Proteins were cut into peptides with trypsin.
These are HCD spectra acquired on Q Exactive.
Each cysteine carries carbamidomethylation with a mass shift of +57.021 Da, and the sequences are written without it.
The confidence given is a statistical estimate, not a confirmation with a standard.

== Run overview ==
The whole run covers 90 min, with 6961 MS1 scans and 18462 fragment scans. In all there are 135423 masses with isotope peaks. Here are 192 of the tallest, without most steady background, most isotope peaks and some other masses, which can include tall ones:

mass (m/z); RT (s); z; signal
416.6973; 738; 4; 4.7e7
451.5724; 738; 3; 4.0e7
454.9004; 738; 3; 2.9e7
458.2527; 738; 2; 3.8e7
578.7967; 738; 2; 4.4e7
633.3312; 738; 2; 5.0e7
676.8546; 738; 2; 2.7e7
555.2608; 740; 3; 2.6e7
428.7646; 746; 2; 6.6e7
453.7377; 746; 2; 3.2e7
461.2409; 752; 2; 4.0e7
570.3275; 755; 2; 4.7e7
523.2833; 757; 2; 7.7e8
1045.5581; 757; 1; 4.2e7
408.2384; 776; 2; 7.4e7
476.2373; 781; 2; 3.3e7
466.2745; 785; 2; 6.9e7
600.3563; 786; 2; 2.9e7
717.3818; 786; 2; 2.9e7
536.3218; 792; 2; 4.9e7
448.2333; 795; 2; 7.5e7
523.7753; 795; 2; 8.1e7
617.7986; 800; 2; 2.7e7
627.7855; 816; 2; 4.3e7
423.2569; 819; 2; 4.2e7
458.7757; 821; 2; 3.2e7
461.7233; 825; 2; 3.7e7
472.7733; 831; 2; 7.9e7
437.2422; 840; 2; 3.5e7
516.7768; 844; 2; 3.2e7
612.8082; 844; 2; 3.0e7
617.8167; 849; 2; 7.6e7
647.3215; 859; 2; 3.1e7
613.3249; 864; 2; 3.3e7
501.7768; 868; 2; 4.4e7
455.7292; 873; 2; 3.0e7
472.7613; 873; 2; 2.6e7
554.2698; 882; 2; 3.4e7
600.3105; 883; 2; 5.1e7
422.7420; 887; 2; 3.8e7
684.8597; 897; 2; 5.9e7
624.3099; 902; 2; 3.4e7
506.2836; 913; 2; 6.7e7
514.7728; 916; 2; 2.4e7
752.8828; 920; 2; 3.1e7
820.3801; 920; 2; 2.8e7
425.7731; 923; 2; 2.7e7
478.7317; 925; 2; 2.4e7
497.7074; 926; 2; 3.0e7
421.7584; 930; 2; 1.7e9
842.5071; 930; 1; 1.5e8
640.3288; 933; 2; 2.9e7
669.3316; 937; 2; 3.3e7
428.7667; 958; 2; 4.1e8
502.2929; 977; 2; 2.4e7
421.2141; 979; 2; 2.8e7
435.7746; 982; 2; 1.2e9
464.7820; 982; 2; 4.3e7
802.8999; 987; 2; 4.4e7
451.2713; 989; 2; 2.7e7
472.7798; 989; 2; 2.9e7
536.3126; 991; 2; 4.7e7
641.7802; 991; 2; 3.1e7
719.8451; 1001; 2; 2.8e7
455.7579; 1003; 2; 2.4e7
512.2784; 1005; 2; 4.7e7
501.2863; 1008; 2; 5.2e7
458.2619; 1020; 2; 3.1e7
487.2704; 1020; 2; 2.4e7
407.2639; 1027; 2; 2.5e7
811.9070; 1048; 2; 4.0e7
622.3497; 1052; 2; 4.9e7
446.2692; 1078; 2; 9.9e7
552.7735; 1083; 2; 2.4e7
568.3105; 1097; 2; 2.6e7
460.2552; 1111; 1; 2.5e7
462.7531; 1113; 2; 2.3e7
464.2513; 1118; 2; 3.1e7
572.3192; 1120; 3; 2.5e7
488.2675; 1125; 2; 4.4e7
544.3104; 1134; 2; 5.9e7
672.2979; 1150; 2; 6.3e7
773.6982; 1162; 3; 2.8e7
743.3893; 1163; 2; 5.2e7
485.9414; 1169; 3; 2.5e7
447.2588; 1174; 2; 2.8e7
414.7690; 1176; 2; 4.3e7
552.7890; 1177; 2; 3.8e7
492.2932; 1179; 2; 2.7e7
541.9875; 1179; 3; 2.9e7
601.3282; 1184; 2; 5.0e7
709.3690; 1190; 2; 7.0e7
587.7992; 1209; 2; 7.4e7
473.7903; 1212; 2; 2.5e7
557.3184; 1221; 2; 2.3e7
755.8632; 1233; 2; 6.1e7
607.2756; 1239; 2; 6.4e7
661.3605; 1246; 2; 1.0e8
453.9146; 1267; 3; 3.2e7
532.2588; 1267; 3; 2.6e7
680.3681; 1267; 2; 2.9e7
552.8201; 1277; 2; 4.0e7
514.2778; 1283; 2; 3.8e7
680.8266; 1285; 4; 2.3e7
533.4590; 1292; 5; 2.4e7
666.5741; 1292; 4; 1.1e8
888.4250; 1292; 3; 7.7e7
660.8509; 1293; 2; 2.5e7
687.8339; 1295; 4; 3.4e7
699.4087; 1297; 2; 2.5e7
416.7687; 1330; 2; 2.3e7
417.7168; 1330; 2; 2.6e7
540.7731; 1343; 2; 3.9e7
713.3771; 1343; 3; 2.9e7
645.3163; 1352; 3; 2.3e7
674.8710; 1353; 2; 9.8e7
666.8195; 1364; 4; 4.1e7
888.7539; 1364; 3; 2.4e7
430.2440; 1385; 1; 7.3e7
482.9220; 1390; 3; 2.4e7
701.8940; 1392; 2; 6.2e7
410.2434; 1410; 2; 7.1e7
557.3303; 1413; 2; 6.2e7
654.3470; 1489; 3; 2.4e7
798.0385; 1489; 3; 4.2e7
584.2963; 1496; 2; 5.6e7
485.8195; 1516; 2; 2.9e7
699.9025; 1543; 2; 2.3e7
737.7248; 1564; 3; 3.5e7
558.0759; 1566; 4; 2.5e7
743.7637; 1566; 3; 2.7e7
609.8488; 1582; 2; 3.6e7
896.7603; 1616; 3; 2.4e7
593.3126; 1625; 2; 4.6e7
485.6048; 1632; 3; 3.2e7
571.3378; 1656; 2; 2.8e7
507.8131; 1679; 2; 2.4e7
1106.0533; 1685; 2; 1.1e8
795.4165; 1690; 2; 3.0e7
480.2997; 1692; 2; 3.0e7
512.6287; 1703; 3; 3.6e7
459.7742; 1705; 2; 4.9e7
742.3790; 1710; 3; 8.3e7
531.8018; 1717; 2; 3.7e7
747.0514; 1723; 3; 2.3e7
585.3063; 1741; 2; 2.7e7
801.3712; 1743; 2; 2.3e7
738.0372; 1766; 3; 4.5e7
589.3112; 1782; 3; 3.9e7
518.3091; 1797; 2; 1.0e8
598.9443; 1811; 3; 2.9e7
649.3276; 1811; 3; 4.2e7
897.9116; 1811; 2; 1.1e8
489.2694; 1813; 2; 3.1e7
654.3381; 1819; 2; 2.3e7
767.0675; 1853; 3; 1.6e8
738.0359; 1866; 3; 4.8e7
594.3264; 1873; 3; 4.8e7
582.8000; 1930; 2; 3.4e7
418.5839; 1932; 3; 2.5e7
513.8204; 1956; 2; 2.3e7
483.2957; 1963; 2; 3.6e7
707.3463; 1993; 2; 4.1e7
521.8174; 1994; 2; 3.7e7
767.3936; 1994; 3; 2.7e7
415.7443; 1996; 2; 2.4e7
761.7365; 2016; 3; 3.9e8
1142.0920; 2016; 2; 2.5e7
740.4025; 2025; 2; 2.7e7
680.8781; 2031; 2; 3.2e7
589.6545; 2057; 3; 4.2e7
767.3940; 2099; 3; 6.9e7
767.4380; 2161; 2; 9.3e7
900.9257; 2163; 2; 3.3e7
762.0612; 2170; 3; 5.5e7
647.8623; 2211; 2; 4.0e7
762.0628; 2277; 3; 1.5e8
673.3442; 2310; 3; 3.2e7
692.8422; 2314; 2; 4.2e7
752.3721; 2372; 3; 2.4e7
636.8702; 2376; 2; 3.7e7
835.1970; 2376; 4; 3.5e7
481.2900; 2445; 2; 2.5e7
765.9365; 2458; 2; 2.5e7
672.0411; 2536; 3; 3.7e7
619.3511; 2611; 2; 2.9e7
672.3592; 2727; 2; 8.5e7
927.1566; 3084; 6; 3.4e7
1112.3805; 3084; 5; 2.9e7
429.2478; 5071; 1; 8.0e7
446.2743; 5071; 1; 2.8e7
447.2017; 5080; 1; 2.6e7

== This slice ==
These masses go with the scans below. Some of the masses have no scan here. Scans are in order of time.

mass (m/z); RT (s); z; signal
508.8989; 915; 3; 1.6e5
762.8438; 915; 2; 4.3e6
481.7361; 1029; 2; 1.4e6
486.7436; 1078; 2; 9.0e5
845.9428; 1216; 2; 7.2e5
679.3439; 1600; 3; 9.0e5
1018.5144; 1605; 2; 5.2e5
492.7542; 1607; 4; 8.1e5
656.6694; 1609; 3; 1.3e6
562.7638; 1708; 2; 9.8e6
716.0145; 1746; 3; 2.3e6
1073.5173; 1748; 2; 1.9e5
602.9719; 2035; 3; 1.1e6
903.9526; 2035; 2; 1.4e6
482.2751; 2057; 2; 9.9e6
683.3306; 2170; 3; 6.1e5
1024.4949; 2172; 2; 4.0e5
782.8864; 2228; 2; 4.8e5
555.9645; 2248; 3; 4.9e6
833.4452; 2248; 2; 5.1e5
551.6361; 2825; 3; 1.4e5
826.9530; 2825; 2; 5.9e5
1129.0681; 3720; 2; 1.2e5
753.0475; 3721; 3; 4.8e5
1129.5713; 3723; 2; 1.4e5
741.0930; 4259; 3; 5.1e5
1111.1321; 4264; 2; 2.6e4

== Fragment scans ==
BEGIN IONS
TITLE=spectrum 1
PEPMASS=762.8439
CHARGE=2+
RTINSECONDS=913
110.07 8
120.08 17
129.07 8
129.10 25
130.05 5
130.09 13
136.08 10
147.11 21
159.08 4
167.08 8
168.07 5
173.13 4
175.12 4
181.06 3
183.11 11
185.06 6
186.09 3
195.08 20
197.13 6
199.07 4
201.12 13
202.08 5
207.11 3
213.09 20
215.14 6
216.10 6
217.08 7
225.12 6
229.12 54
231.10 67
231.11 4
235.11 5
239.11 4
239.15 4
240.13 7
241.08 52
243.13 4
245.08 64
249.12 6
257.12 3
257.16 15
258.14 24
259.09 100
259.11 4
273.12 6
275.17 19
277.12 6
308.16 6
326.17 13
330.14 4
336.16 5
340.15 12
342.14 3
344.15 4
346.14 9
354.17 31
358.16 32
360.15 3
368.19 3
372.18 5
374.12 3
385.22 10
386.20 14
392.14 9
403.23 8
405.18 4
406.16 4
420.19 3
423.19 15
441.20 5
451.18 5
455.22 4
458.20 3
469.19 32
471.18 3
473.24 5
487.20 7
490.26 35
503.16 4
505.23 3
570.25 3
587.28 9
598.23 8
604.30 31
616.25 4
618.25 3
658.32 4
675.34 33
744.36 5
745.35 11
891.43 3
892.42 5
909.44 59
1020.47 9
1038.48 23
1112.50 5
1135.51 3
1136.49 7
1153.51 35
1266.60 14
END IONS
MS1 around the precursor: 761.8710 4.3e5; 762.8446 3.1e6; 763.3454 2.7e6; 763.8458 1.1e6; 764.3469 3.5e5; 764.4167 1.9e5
Candidate: EELDEFSANSQQK
Assignment confidence: almost certain
Other contenders: none
Ion assignments:
259.09,b2+
231.10,a2+
245.08,internal DE
909.44,y8+
229.12,internal LD
241.08,b2-H2O+
1153.51,y10+
490.26,y4+
675.34,y6+
469.19,b4-H2O+
358.16,internal ELD
604.30,y5+
354.17,b3-H2O+
129.10,y1-H2O+
258.14,y2-NH3+
1038.48,y9+
147.11,y1+
275.17,y2+
120.08,Imm-F
257.16,y2-H2O+
1266.60,y11+
386.20,y3-NH3+
130.09,y1-NH3+
201.12,internal LD-CO
340.15,internal ELD-H2O
745.35,y7-NH3+
385.22,y3-H2O+
587.28,y5-NH3+
392.14,internal DEF
1020.47,y9-H2O+
598.23,b5-H2O+
403.23,y3+
217.08,internal DE-CO
487.20,b4+
1136.49,y10-NH3+
215.14,internal EL-CO
216.10,internal SQ
277.12,internal EF
225.12,internal EL-H2O
249.12,internal EF-CO
273.12,internal SAN
372.18,b3+
235.11,internal FS
892.42,y8-NH3+
473.24,y4-NH3+
744.36,y7-H2O+
202.08,internal NS
658.32,y6-NH3+
159.08,internal SA
243.13,internal EL
455.22,y8++
330.14,internal NSQ
259.11,internal EF-H2O
616.25,b5+
344.15,internal SQQ
1135.51,y10-H2O+
186.09,internal AN
257.12,internal QQ
891.43,y8-H2O+
207.11,internal FS-CO
360.15,internal SANS
505.23,internal LDEF
420.19,internal FSAN
458.20,internal NSQQ

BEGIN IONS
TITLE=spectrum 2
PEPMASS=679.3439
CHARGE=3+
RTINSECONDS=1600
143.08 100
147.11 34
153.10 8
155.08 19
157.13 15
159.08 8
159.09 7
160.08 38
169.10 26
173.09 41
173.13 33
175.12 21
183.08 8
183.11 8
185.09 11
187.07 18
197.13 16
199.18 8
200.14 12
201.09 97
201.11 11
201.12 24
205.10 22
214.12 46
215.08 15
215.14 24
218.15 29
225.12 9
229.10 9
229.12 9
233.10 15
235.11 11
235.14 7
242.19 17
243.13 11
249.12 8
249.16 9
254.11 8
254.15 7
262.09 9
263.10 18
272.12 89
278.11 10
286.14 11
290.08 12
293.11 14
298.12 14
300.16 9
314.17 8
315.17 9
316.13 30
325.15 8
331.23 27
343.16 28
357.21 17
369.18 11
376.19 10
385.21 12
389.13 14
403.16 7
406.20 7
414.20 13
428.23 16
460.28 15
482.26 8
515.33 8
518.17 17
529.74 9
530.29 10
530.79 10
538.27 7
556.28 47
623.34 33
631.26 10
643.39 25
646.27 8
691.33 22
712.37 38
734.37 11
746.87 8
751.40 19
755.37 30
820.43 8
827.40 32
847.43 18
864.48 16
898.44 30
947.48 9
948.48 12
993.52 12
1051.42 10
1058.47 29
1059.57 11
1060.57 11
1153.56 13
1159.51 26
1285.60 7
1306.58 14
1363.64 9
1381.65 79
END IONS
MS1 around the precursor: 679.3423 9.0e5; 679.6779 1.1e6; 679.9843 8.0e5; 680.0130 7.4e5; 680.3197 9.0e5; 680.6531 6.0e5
Candidate: AAAEAIKPMCELQYELAK
Assignment confidence: almost certain
Other contenders: none
Ion assignments:
143.08,b2+
272.12,internal AAE
1381.65,y11+
214.12,b3+
147.11,y1+
623.34,y5+
755.37,y12++
218.15,y2+
343.16,b4+
331.23,y3+
201.12,y2-NH3+
691.33,y11++
751.40,y6+
847.43,y14++
518.17,internal PMCE
864.48,y7+
460.28,y4+
389.13,internal PMC
1153.56,y9+
414.20,b5+
993.52,y8+
200.14,y2-H2O+
385.21,internal AEAI
734.37,y6-NH3+
631.26,internal PMCEL
315.17,a4+
947.48,y16++
1363.64,y11-H2O+
325.15,b4-H2O+
314.17,internal EAI
746.87,y12-NH3++
254.11,internal AAE-H2O
406.20,internal YEL
403.16,internal CEL

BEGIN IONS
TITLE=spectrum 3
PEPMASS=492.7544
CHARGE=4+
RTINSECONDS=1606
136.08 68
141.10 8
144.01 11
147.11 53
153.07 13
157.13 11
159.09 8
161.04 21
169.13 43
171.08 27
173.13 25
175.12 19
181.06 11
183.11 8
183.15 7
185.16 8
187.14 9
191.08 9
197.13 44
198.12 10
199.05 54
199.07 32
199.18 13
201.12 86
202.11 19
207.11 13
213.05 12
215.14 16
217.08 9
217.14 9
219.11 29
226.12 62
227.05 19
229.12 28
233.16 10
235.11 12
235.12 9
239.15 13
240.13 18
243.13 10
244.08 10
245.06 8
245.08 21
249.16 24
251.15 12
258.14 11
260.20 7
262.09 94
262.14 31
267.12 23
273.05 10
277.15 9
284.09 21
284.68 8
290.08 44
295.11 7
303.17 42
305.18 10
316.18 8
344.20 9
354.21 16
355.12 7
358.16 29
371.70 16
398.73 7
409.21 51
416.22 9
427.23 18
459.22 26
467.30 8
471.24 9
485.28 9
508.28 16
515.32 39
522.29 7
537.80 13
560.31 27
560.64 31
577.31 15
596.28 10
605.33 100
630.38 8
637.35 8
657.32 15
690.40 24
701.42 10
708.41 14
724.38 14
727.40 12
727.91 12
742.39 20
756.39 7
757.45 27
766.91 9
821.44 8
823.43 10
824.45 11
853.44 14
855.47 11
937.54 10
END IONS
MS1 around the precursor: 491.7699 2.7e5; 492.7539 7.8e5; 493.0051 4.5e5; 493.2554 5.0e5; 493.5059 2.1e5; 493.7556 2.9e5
Candidate: CEPQKLDELLHPVFDK
Assignment confidence: almost certain
Other contenders: none
Ion assignments:
605.33,y5+
262.09,a2+
147.11,y1+
409.21,y3+
290.08,b2+
303.17,y5++
560.64,y14+++ iso1
262.14,y2+
358.16,internal LDE
560.31,y14+++
459.22,internal PVFD
742.39,y6+
371.70,y6++
354.21,internal PQK
508.28,y4+
724.38,y6-H2O+
727.91,y12++ iso1
727.40,y12++
855.47,y7+
344.20,internal PVF
471.24,internal LDEL
467.30,internal PQKL

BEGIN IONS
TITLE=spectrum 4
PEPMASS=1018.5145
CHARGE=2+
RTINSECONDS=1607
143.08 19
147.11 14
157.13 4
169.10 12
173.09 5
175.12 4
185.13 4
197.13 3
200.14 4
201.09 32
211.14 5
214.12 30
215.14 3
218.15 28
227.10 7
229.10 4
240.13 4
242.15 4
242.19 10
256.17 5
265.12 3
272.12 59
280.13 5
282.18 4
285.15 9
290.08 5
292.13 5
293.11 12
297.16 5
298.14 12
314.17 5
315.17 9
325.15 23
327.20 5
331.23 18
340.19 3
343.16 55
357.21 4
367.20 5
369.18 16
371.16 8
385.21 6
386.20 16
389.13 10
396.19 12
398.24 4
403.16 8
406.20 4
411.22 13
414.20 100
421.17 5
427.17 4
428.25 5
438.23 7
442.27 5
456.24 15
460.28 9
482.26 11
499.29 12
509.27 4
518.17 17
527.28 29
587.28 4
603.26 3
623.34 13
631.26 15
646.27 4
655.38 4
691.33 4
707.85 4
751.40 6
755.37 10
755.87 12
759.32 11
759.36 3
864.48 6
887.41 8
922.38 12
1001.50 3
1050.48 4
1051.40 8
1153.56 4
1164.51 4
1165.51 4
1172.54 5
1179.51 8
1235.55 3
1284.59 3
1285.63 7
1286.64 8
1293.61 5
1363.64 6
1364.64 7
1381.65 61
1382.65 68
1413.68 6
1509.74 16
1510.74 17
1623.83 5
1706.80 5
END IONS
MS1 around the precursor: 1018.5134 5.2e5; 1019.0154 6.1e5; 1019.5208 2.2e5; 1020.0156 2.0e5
Same neutral mass as scan 2, in a different charge state and at about the same time. Recurring here: that scan's y4+, y5+, y6+, y7+, y9+, y11+, y11++ and y12++.
Candidate: AAAEAIKPMCELQYELAK
Assignment confidence: almost certain
Other contenders: none
Ion assignments:
414.20,b5+
1382.65,y11+ iso1
1381.65,y11+
272.12,internal AAE
343.16,b4+
201.09,internal AE
214.12,b3+
527.28,b6+
218.15,y2+
325.15,b4-H2O+
143.08,b2+
331.23,y3+
518.17,internal PMCE
1510.74,y12+ iso1
1509.74,y12+
386.20,a5+
631.26,internal PMCEL
147.11,y1+
623.34,y5+
396.19,b5-H2O+
755.87,y12++ iso1
499.29,a6+
293.11,internal YE
759.32,internal PMCELQ
242.19,internal IK
755.37,y12++
389.13,internal PMC
315.17,a4+
460.28,y4+
1286.64,b12+ iso1
403.16,internal CEL
1364.64,y11-H2O+ iso1
1285.63,b12+
751.40,y6+
864.48,y7+
385.21,internal AEAI
1363.64,y11-H2O+
1413.68,b13+
290.08,internal CE
1172.54,b11+
421.17,internal QYE
442.27,y4-H2O+
173.09,internal AE-CO
292.13,internal QY
314.17,internal EAI
691.33,y11++
655.38,b7+
157.13,internal AI-CO
242.15,internal LQ
200.14,y2-H2O+
406.20,internal YEL
1153.56,y9+
229.10,internal PM
509.27,b6-H2O+
185.13,internal AI
265.12,internal YE-CO
1284.59,y10+

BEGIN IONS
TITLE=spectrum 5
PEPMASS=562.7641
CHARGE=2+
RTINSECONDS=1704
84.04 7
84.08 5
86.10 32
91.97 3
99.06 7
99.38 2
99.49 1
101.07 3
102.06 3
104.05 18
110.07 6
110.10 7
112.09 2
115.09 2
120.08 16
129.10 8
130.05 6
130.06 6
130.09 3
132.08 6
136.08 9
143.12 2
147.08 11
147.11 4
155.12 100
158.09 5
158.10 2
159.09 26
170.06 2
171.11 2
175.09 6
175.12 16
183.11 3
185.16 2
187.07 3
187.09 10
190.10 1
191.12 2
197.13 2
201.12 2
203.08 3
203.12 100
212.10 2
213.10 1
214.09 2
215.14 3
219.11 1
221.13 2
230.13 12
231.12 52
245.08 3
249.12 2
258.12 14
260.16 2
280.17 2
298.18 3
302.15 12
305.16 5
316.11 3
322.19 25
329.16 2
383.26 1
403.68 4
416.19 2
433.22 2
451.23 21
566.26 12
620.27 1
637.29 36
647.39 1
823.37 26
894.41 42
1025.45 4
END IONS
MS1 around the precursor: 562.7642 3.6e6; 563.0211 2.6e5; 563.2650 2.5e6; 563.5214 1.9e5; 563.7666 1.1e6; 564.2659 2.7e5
Candidate: VMAWADQ[Deamidated]FR
Assignment confidence: almost certain
Other contenders: none
Ion assignments:
203.12,a2+
231.12,b2+
894.41,y7+
637.29,y5+
159.09,Imm-W
823.37,y6+
322.19,y2+
451.23,y3+
104.05,Imm-M
175.12,y1+
120.08,Imm-F
258.12,internal AW
566.26,y4+
302.15,b3+
230.13,internal AW-CO
175.09,internal MA-CO
158.09,y1-NH3+
305.16,y2-NH3+
403.68,y6-NH3++
1025.45,y8+
203.08,internal MA
245.08,internal DQ[Deamidated]
187.07,internal AD
316.11,internal ADQ[Deamidated]
433.22,y3-H2O+
112.09,Imm-R-NH3
329.16,internal AWA
620.27,y5-NH3+
213.10,b2-H2O+

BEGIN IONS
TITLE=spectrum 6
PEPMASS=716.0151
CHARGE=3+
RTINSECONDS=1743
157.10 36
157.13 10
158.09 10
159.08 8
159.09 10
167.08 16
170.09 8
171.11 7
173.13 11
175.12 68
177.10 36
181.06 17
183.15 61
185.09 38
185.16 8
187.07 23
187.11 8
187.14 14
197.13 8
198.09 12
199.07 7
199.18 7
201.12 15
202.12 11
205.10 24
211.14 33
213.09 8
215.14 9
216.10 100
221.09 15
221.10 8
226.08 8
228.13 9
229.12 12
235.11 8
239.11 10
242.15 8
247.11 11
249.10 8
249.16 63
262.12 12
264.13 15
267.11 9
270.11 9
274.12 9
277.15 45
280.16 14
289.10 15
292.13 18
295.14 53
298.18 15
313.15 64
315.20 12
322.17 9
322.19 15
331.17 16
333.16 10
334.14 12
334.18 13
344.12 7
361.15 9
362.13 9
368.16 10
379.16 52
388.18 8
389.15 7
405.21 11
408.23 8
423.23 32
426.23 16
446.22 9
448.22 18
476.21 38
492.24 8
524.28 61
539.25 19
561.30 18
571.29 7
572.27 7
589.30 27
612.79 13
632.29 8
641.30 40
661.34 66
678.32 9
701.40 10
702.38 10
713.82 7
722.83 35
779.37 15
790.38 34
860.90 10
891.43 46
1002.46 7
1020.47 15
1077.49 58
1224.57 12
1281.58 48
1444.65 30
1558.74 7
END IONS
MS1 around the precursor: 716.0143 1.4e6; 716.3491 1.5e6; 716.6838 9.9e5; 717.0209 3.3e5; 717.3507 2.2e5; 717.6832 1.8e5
Candidate: LPSQYLYGFGETEHTTFR
Assignment confidence: almost certain
Other contenders: none
Ion assignments:
216.10,internal SQ
175.12,y1+
661.34,y5+
313.15,internal PSQ
249.16,internal YL-CO
183.15,a2+
524.28,y4+
1077.49,y9+
295.14,internal PSQ-H2O
379.16,internal SQY
1281.58,y11+
891.43,y7+
277.15,internal YL
641.30,y11++
185.09,internal PS
476.21,internal PSQY
157.10,internal PS-CO
177.10,internal GF-CO
722.83,y12++
790.38,y6+
211.14,b2+
423.23,y3+
1444.65,y12+
589.30,b5+
205.10,internal GF
187.07,internal GE
539.25,y9++
561.30,a5+
292.13,internal QY
331.17,y5++
426.23,b4+
167.08,internal PS-H2O
221.09,internal YG
779.37,y13++
322.19,y2+
264.13,internal QY-CO
1020.47,y8+
298.18,b3+
280.16,b3-H2O+
612.79,y10++
334.18,internal LYG
262.12,internal GFG
198.09,internal SQ-H2O
1224.57,y10+
334.14,internal FGE
405.21,internal QYL
368.16,internal YGF
158.09,y1-NH3+
239.11,internal HT
860.90,y14++
702.38,b6+
446.22,y7++
267.11,internal EH
322.17,y5-H2O++
361.15,internal SQY-H2O
678.32,y17+++
492.24,internal SQYL
632.29,y11-H2O++
221.10,internal HT-H2O
249.10,internal EH-H2O
408.23,b4-H2O+
159.08,internal GE-CO
1002.46,y8-H2O+
572.27,b5-NH3+
713.82,y12-H2O++
571.29,b5-H2O+

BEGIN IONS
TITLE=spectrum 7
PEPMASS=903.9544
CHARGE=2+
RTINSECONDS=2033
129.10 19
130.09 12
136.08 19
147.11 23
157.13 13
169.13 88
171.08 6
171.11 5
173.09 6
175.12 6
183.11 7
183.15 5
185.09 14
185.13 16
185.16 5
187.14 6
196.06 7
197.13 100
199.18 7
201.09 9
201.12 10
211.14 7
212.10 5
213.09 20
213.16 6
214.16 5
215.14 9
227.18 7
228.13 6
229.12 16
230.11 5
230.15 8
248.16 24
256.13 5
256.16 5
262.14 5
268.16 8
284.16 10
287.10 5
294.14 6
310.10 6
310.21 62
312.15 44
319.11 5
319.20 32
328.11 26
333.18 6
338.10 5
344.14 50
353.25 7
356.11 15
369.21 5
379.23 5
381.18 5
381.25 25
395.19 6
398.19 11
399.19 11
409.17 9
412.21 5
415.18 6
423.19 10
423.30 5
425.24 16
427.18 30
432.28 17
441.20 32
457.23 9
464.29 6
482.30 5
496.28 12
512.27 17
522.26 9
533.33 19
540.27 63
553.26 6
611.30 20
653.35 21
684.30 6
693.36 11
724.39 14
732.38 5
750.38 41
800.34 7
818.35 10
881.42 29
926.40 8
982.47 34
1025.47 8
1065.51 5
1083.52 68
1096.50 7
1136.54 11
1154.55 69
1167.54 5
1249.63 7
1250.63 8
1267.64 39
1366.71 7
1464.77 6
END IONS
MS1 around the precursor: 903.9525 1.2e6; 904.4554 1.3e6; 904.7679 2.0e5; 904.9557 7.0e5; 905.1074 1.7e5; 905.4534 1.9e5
Candidate: IDDPVLATTMGCTLATK
Assignment confidence: almost certain
Other contenders: none
Ion assignments:
197.13,internal PV
169.13,internal PV-CO
1154.55,y11+
1083.52,y10+
540.27,b5+
310.21,internal PVL
344.14,b3+
312.15,internal DPV
750.38,y7+
1267.64,y12+
982.47,y9+
319.20,y3+
441.20,b4+
427.18,internal DDPV
881.42,y8+
328.11,internal DDP
381.25,internal PVLA
248.16,y2+
147.11,y1+
653.35,b6+
213.09,internal DP
129.10,y1-H2O+
533.33,y5+
432.28,y4+
512.27,a5+
229.12,b2+
425.24,internal DPVL
185.13,internal LA
724.39,b7+
185.09,internal DP-CO
157.13,internal LA-CO
130.09,y1-NH3+
1136.54,y11-H2O+
693.36,y6+
201.12,a2+
423.19,b4-H2O+
215.14,internal TL
522.26,b5-H2O+
1250.63,y12-H2O+ iso1
230.15,y2-H2O+
1249.63,y12-H2O+
1366.71,y13+
187.14,internal TL-CO
173.09,internal AT
213.16,internal VL
482.30,internal PVLAT
185.16,internal VL-CO
1065.51,y10-H2O+
319.11,internal GCT
732.38,y14++

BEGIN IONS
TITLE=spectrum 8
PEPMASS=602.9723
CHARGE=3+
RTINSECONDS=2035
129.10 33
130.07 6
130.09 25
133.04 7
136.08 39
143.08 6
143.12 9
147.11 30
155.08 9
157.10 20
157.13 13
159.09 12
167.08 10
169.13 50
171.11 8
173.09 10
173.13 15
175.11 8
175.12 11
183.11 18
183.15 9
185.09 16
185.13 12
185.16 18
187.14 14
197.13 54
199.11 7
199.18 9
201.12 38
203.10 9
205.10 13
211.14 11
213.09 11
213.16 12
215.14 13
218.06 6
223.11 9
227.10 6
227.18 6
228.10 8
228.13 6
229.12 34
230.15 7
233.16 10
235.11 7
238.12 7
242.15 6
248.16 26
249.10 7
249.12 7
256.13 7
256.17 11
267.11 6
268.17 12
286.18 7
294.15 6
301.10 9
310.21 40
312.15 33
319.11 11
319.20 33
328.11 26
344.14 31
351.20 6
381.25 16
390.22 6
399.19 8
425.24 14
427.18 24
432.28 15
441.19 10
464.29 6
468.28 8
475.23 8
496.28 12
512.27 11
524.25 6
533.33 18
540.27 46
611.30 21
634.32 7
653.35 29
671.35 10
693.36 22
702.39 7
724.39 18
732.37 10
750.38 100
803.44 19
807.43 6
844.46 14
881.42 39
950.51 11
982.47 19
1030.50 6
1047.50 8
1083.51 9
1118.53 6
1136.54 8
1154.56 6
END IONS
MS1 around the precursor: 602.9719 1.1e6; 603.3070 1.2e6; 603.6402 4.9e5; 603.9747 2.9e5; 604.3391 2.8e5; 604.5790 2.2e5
Same neutral mass as scan 7, at another charge and at about the same time. Shared peaks include that scan's y4+, y5+, y6+, y7+, y8+, y9+, y10+ and y11+.
Candidate: IDDPVLATTMGCTLATK
Assignment confidence: almost certain
Other contenders: none
Ion assignments:
750.38,y7+
540.27,b5+
310.21,internal PVL
881.42,y8+
201.12,a2+
229.12,b2+
319.20,y3+
312.15,internal DPV
129.10,y1-H2O+
344.14,b3+
147.11,y1+
653.35,b6+
248.16,y2+
328.11,internal DDP
130.09,y1-NH3+
427.18,internal DDPV
693.36,y6+
982.47,y9+
533.33,y5+
724.39,b7+
381.25,internal PVLA
432.28,y4+
425.24,internal DPVL
268.17,internal LAT-H2O
512.27,a5+
319.11,internal GCT
732.37,y7-H2O+
441.19,b4+
301.10,internal GCT-H2O
1083.51,y10+
1136.54,y11-H2O+
286.18,internal LAT
230.15,y2-H2O+
634.32,y12++
133.04,Imm-C(cam)
1154.56,y11+
807.43,b8-H2O+

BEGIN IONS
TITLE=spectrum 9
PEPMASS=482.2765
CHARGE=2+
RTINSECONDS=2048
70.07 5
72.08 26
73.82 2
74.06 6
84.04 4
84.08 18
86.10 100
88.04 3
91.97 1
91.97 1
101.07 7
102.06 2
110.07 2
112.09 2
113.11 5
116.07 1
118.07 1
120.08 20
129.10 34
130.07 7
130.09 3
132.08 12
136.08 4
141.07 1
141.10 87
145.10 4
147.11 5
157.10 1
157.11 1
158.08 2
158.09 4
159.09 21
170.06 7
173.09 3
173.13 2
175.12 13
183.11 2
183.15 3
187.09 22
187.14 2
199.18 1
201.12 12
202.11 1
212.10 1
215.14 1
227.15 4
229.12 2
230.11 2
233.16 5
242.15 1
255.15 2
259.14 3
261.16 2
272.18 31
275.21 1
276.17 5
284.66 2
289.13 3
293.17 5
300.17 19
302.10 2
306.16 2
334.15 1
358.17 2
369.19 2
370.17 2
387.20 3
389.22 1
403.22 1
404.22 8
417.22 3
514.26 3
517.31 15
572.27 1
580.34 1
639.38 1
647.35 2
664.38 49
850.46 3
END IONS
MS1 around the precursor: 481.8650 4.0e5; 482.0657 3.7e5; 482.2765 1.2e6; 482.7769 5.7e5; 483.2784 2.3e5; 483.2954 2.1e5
Candidate: LWFLQTR
Assignment confidence: almost certain
Other contenders: none
Ion assignments:
86.10,Imm-L/I
664.38,y5+
272.18,a2+
159.09,Imm-W
120.08,Imm-F
300.17,b2+
517.31,y4+
175.12,y1+
404.22,y3+
101.07,Imm-Q
74.06,Imm-T
276.17,y2+
233.16,internal FL-CO
84.04,Imm-Q-NH3
158.09,y1-NH3+
259.14,y2-NH3+
387.20,y3-NH3+
850.46,y6+
417.22,y6-NH3++
306.16,internal WF-CO
261.16,internal FL
647.35,y5-NH3+
112.09,Imm-R-NH3
230.11,internal QT
212.10,internal QT-H2O
389.22,internal FLQ
242.15,internal LQ
334.15,internal WF
157.11,y1-H2O+

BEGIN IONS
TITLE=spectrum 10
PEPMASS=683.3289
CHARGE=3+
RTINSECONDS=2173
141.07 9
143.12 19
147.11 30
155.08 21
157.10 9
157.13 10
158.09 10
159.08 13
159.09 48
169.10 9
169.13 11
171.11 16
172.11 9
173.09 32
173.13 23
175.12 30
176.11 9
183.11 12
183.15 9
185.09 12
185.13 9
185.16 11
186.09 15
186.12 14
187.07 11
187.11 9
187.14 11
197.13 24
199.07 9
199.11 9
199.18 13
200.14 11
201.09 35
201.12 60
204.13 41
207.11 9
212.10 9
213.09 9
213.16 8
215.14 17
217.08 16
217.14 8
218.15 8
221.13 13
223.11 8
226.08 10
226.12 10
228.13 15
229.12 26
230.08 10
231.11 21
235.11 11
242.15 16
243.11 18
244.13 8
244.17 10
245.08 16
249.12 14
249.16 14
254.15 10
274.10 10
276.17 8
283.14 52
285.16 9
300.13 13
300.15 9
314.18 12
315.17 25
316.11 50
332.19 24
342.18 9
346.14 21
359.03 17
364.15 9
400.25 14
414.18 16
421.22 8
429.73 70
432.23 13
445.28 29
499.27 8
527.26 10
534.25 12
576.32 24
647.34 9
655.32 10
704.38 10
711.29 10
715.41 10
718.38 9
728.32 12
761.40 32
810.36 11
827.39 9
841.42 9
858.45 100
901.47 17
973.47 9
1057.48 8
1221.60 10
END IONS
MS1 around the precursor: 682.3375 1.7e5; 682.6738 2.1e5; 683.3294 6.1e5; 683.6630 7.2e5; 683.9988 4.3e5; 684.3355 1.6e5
Candidate: AEDLNQGVFTDPGQMLQGK
Assignment confidence: almost certain
Other contenders: none
Ion assignments:
858.45,y8+
429.73,y8++
283.14,internal PGQ
316.11,b3+
204.13,y2+
201.09,b2+
761.40,y7+
173.09,a2+
147.11,y1+
445.28,y4+
315.17,y3-NH3+
576.32,y5+
332.19,y3+
346.14,internal FTD-H2O
414.18,internal PGQM
186.12,y2-H2O+
300.13,internal NQG
432.23,internal QGVF
728.32,b7+
314.18,y3-H2O+
810.36,b8-NH3+
655.32,internal PGQMLQ
704.38,y6+
527.26,internal PGQML
711.29,b7-NH3+
1221.60,y11+
364.15,internal FTD
841.42,y8-NH3+
827.39,b8+
187.11,y2-NH3+
973.47,y9+
285.16,internal QGV
421.22,y8-NH3++

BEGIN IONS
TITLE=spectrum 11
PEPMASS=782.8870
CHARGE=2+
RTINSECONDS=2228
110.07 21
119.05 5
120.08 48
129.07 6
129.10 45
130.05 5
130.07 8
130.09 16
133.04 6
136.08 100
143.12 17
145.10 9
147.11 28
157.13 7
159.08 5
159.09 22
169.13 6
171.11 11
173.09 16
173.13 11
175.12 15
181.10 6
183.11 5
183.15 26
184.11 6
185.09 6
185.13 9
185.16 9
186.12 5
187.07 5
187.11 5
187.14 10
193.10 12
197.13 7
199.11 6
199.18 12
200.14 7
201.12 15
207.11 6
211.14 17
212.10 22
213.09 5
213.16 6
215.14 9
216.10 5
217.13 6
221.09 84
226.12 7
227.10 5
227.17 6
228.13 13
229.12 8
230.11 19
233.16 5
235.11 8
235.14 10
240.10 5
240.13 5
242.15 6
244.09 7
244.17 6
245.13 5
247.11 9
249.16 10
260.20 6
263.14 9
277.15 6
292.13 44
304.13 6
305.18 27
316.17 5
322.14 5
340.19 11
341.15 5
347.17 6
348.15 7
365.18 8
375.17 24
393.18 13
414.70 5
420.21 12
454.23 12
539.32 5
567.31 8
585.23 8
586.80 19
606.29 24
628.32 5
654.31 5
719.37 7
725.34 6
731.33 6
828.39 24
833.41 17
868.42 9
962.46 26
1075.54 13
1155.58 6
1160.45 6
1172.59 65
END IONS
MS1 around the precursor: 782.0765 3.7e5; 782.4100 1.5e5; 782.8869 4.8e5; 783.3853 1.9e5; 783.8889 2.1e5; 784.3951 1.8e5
Candidate: YGATPLENLWDGTK
Assignment confidence: almost certain
Other contenders: none
Ion assignments:
136.08,Imm-Y
221.09,b2+
1172.59,y10+
129.10,y1-H2O+
292.13,b3+
147.11,y1+
305.18,y3+
962.46,y8+
183.15,internal PL-CO
375.17,b4-H2O+
828.39,b8-H2O+
606.29,y5+
212.10,internal GAT-H2O
159.09,Imm-W
586.80,y10++
230.11,internal GAT
211.14,internal PL
833.41,y7+
130.09,y1-NH3+
173.09,internal AT
228.13,internal NL
393.18,b4+
1075.54,y9+
420.21,y4+
454.23,internal PLEN
193.10,a2+
171.11,internal TP-CO
340.19,internal PLE
145.10,internal AT-CO
567.31,internal PLENL
365.18,a4+
719.37,y6+
200.14,internal NL-CO
244.09,internal EN
129.07,internal GA
199.11,internal TP
181.10,internal TP-H2O
628.32,y11-H2O++
159.08,internal GT
216.10,internal EN-CO

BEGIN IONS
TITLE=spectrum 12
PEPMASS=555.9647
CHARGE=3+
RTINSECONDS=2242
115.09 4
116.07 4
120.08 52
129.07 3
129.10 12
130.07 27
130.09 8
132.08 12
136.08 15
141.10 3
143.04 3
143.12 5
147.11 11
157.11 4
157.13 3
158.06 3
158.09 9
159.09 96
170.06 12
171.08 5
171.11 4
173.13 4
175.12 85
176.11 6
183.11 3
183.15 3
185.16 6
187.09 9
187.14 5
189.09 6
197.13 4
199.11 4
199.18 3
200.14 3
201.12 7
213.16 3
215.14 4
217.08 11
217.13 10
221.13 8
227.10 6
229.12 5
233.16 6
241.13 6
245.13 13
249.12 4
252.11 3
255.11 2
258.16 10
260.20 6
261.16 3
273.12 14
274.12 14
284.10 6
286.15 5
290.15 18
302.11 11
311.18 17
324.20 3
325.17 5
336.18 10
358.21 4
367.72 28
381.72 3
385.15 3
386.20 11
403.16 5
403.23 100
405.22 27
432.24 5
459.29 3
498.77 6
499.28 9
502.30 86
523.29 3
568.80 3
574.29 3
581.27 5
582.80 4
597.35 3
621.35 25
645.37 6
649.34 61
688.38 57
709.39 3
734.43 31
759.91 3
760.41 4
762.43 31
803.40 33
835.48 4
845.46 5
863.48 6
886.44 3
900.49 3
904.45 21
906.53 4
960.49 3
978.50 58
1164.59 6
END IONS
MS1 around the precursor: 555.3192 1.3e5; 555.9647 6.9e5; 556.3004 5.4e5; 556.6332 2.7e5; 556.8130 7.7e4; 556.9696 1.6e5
Candidate: FTRPFITDWVLDR
Assignment confidence: almost certain
Other contenders: none
Ion assignments:
403.23,y3+
159.09,Imm-W
502.30,y4+
175.12,y1+
649.34,b5+
978.50,b8+
688.38,y5+
120.08,Imm-F
803.40,y6+
762.43,b6+
734.43,a6+
405.22,b3+
621.35,a5+
904.45,y7+
290.15,y2+
273.12,y2-NH3+
274.12,internal DW-CO
245.13,internal PF
302.11,internal DW
217.08,internal TD
386.20,y3-NH3+
258.16,internal WV-CO
217.13,internal PF-CO
336.18,y5-NH3++
158.09,y1-NH3+
221.13,a2+
201.12,internal LD-CO
185.16,internal VL-CO
863.48,b7+
233.16,internal FI-CO
1164.59,b9+
189.09,internal TD-CO
403.16,internal TDW
229.12,internal LD
286.15,internal WV
187.14,internal IT-CO
325.17,b5++
845.46,b7-H2O+
432.24,b7++
835.48,a7+
249.12,b2+
197.13,internal IT-H2O
358.21,internal PFI
582.80,b9++
157.11,y1-H2O+
760.41,y12++ iso1
215.14,internal IT
574.29,internal PFITD
213.16,internal VL
381.72,b6++
960.49,b8-H2O+
709.39,y11++
385.15,internal TDW-H2O
759.91,y12++
886.44,y7-H2O+
261.16,internal FI

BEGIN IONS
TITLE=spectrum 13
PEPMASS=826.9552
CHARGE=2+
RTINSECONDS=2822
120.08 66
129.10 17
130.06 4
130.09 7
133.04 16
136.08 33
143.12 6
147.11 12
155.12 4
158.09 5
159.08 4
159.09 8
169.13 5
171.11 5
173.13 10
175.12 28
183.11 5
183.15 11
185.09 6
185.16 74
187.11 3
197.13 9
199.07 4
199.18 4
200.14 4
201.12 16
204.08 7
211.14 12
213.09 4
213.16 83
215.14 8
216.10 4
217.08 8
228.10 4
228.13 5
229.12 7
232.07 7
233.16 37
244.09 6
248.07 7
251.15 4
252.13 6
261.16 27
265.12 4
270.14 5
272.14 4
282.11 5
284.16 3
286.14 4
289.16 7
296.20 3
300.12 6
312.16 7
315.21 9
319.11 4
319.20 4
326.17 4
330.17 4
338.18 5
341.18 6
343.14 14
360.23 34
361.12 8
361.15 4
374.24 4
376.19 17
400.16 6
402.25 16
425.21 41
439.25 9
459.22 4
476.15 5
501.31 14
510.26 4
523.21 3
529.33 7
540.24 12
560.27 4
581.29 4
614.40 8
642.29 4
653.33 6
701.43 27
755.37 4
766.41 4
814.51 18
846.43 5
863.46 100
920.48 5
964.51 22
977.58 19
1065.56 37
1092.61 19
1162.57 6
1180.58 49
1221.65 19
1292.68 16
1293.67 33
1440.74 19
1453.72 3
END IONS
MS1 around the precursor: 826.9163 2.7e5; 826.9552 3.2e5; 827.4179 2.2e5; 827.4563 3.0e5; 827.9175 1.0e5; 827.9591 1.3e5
Candidate: VIFLDTTPLIDSYR
Assignment confidence: highly likely
Other contenders: none
Ion assignments:
863.46,y7+
213.16,b2+
185.16,a2+
120.08,Imm-F
1180.58,y10+
425.21,y3+
1065.56,y9+
233.16,internal IF-CO
360.23,b3+
136.08,Imm-Y
1293.67,y11+
175.12,y1+
261.16,internal IF
964.51,y8+
1440.74,y12+
376.19,internal FLD
211.14,internal PL
540.24,y4+
183.15,internal PL-CO
439.25,internal PLID
217.08,internal DT
229.12,internal LD
312.16,internal LDT-H2O
653.33,y5+
1162.57,y10-H2O+
338.18,y2+
846.43,y7-NH3+
158.09,y1-NH3+
374.24,internal IFL
766.41,y6+
199.07,internal DT-H2O
330.17,internal LDT
523.21,y4-NH3+
Probable co-eluting peptide: LSCAEDYLSLVLNR, 2+, precursor 826.92. Ions: b2+ 201.12, y2+ 289.16, b3+ 361.15, y3+ 402.25, y4+ 501.31, y5+ 614.40, y6+ 701.43, y7+ 814.51, y8+ 977.58, y9+ 1092.61, y10+ 1221.65, y11+ 1292.68

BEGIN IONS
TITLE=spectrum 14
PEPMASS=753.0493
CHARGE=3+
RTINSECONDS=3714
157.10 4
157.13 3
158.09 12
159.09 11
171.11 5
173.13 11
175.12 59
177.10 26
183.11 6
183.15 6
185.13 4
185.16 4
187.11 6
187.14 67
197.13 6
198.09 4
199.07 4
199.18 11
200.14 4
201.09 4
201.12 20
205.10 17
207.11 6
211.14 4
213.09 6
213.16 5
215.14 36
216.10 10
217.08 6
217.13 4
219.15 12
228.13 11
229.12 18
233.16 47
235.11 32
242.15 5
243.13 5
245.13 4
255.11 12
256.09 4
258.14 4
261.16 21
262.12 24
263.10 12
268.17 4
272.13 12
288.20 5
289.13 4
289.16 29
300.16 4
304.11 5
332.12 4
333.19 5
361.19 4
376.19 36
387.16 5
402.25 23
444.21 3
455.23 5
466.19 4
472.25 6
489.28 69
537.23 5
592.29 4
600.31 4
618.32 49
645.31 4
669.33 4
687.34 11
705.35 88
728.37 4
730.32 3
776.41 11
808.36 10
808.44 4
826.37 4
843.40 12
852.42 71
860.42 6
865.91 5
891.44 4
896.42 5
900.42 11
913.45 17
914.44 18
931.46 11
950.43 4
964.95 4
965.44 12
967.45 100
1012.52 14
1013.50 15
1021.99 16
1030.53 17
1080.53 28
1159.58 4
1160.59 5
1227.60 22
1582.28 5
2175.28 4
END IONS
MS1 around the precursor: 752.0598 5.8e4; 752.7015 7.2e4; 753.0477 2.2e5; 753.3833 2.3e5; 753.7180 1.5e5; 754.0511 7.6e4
Candidate: GFGVNNTGLAVFLDFSESINR
Assignment confidence: almost certain
Other contenders: none
Ion assignments:
967.45,y8+
705.35,y6+
852.42,y7+
489.28,y4+
175.12,y1+
618.32,y5+
233.16,internal FL-CO
376.19,internal FLD
235.11,internal FS
289.16,y2+
1080.53,y9+
177.10,a2+
262.12,b3+
402.25,y3+
1227.60,y10+
261.16,internal FL
201.12,internal SI
914.44,b10-NH3+
229.12,internal LD
913.45,b10-H2O+
1030.53,b11+
205.10,b2+
1013.50,b11-NH3+
1012.52,b11-H2O+
272.13,y2-NH3+
843.40,b9-NH3+
158.09,y1-NH3+
263.10,internal DF
687.34,y6-H2O+
228.13,internal IN
931.46,b10+
173.13,internal SI-CO
216.10,internal NT
207.11,internal FS-CO
217.08,internal SE
472.25,y4-NH3+
183.11,internal SI-H2O
860.42,b9+
1160.59,b12-H2O+ iso1
333.19,a4+
387.16,internal NNTG
242.15,internal GLA
171.11,internal GL
304.11,internal SES
157.10,internal GV
199.07,internal SE-H2O
600.31,y5-H2O+
1159.58,b12-H2O+
361.19,b4+
185.13,internal LA
198.09,internal NT-H2O
200.14,internal IN-CO
157.13,internal LA-CO
730.32,b8-NH3+
444.21,internal ESIN

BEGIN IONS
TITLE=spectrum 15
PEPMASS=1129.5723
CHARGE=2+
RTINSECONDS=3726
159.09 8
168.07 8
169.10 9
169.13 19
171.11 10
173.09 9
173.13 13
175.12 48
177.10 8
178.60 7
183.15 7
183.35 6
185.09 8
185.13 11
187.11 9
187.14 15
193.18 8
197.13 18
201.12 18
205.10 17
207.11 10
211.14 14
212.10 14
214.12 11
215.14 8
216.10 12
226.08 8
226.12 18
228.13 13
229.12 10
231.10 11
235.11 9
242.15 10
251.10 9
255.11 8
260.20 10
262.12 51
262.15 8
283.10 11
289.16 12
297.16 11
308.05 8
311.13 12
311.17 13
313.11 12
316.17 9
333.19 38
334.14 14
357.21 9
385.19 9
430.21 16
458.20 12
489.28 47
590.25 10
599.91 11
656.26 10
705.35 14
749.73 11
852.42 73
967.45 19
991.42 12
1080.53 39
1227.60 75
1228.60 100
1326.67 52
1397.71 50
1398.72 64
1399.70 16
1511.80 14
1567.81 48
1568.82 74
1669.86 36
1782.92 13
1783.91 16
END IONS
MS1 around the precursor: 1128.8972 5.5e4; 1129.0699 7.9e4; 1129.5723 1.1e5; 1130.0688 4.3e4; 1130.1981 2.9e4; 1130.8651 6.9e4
Candidate: GFGVNNTGLAVFLDFSESINR via the M+1 peak
Assignment confidence: more likely than not
Other contenders: GFGVNN[Deamidated]TGLAVFLDFSESINR (less likely); GFGVN[Deamidated]NTGLAVFLDFSESINR (less likely)
Either deamidation, or the instrument picked a heavier isotope.
Ion assignments under the best match:
1228.60,y10+ iso1
1227.60,y10+
1568.82,y14+ iso1
852.42,y7+
1398.72,y12+ iso1
1326.67,y11+
262.12,b3+
1397.71,y12+
1567.81,y14+
175.12,y1+
489.28,y4+
1080.53,y9+
967.45,y8+
205.10,b2+
1783.91,y16+ iso1
705.35,y6+
1782.92,y16+
458.20,b5-NH3+
289.16,y2+
242.15,internal GLA
177.10,a2+

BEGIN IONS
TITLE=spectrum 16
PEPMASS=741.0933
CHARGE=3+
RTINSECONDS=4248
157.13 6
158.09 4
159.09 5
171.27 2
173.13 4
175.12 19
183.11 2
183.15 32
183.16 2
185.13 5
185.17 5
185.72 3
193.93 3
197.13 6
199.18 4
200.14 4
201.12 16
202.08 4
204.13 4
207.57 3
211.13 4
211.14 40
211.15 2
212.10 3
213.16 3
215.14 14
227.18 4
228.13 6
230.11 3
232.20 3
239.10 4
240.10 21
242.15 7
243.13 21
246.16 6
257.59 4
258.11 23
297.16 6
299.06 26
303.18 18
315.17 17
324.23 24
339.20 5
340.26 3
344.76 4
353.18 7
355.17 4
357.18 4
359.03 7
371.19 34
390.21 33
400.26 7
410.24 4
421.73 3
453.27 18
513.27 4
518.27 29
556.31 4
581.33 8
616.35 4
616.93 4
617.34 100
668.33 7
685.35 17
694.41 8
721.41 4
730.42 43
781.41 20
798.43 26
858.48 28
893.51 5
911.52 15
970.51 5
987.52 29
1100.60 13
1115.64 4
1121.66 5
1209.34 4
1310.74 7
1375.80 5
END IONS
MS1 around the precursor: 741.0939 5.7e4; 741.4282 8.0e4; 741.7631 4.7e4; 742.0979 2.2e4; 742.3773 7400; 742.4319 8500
Candidate: ISNIQEILPLLEQIVQSGAR
Assignment confidence: almost certain
Other contenders: none
Ion assignments:
617.34,y6+
730.42,y7+
211.14,internal LP
371.19,internal IQE
390.21,y4+
183.15,internal LP-CO
987.52,y9+
518.27,y5+
858.48,y8+
798.43,b7+
324.23,internal ILP
258.11,internal QE
243.13,internal EI
240.10,internal QE-H2O
781.41,b7-NH3+
175.12,y1+
303.18,y3+
453.27,internal EILP
685.35,b6+
315.17,b3+
201.12,b2+
911.52,b8+
215.14,internal EI-CO
1100.60,y10+
694.41,internal PLLEQI
581.33,internal PLLEQ
353.18,internal IQE-H2O
1310.74,y12+
668.33,b6-NH3+
242.15,internal IQ
228.13,internal NI
246.16,y2+
297.16,b3-H2O+
185.17,internal IV-CO
893.51,b8-H2O+
1121.66,b10+
200.14,internal NI-CO
199.18,internal IL-CO
556.31,b5+
202.08,internal SN
173.13,a2+
227.18,internal IL
410.24,b4-H2O+
158.09,y1-NH3+
213.16,internal IV
230.11,internal QE-CO
183.11,b2-H2O+

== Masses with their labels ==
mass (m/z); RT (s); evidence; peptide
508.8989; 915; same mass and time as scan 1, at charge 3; EELDEFSANSQQK
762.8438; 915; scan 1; EELDEFSANSQQK
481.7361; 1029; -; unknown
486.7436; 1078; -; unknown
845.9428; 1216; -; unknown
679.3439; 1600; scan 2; AAAEAIKPMCELQYELAK
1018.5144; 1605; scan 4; AAAEAIKPMCELQYELAK
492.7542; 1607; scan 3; CEPQKLDELLHPVFDK
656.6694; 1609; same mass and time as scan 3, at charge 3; CEPQKLDELLHPVFDK
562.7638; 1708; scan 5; VMAWADQ[Deamidated]FR
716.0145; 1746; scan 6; LPSQYLYGFGETEHTTFR
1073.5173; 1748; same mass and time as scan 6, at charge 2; LPSQYLYGFGETEHTTFR
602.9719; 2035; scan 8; IDDPVLATTMGCTLATK
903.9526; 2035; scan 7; IDDPVLATTMGCTLATK
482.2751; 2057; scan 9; LWFLQTR
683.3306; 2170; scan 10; AEDLNQGVFTDPGQMLQGK
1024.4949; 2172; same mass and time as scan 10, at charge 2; AEDLNQGVFTDPGQMLQGK
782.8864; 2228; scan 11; YGATPLENLWDGTK
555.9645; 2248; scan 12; FTRPFITDWVLDR
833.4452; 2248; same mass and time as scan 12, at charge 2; FTRPFITDWVLDR
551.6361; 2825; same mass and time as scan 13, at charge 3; VIFLDTTPLIDSYR
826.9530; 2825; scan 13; VIFLDTTPLIDSYR
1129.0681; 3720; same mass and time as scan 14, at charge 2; GFGVNNTGLAVFLDFSESINR
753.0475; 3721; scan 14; GFGVNNTGLAVFLDFSESINR
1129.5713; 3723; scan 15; GFGVNNTGLAVFLDFSESINR via the M+1 peak (uncertain)
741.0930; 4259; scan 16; ISNIQEILPLLEQIVQSGAR
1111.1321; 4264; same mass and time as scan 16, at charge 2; ISNIQEILPLLEQIVQSGAR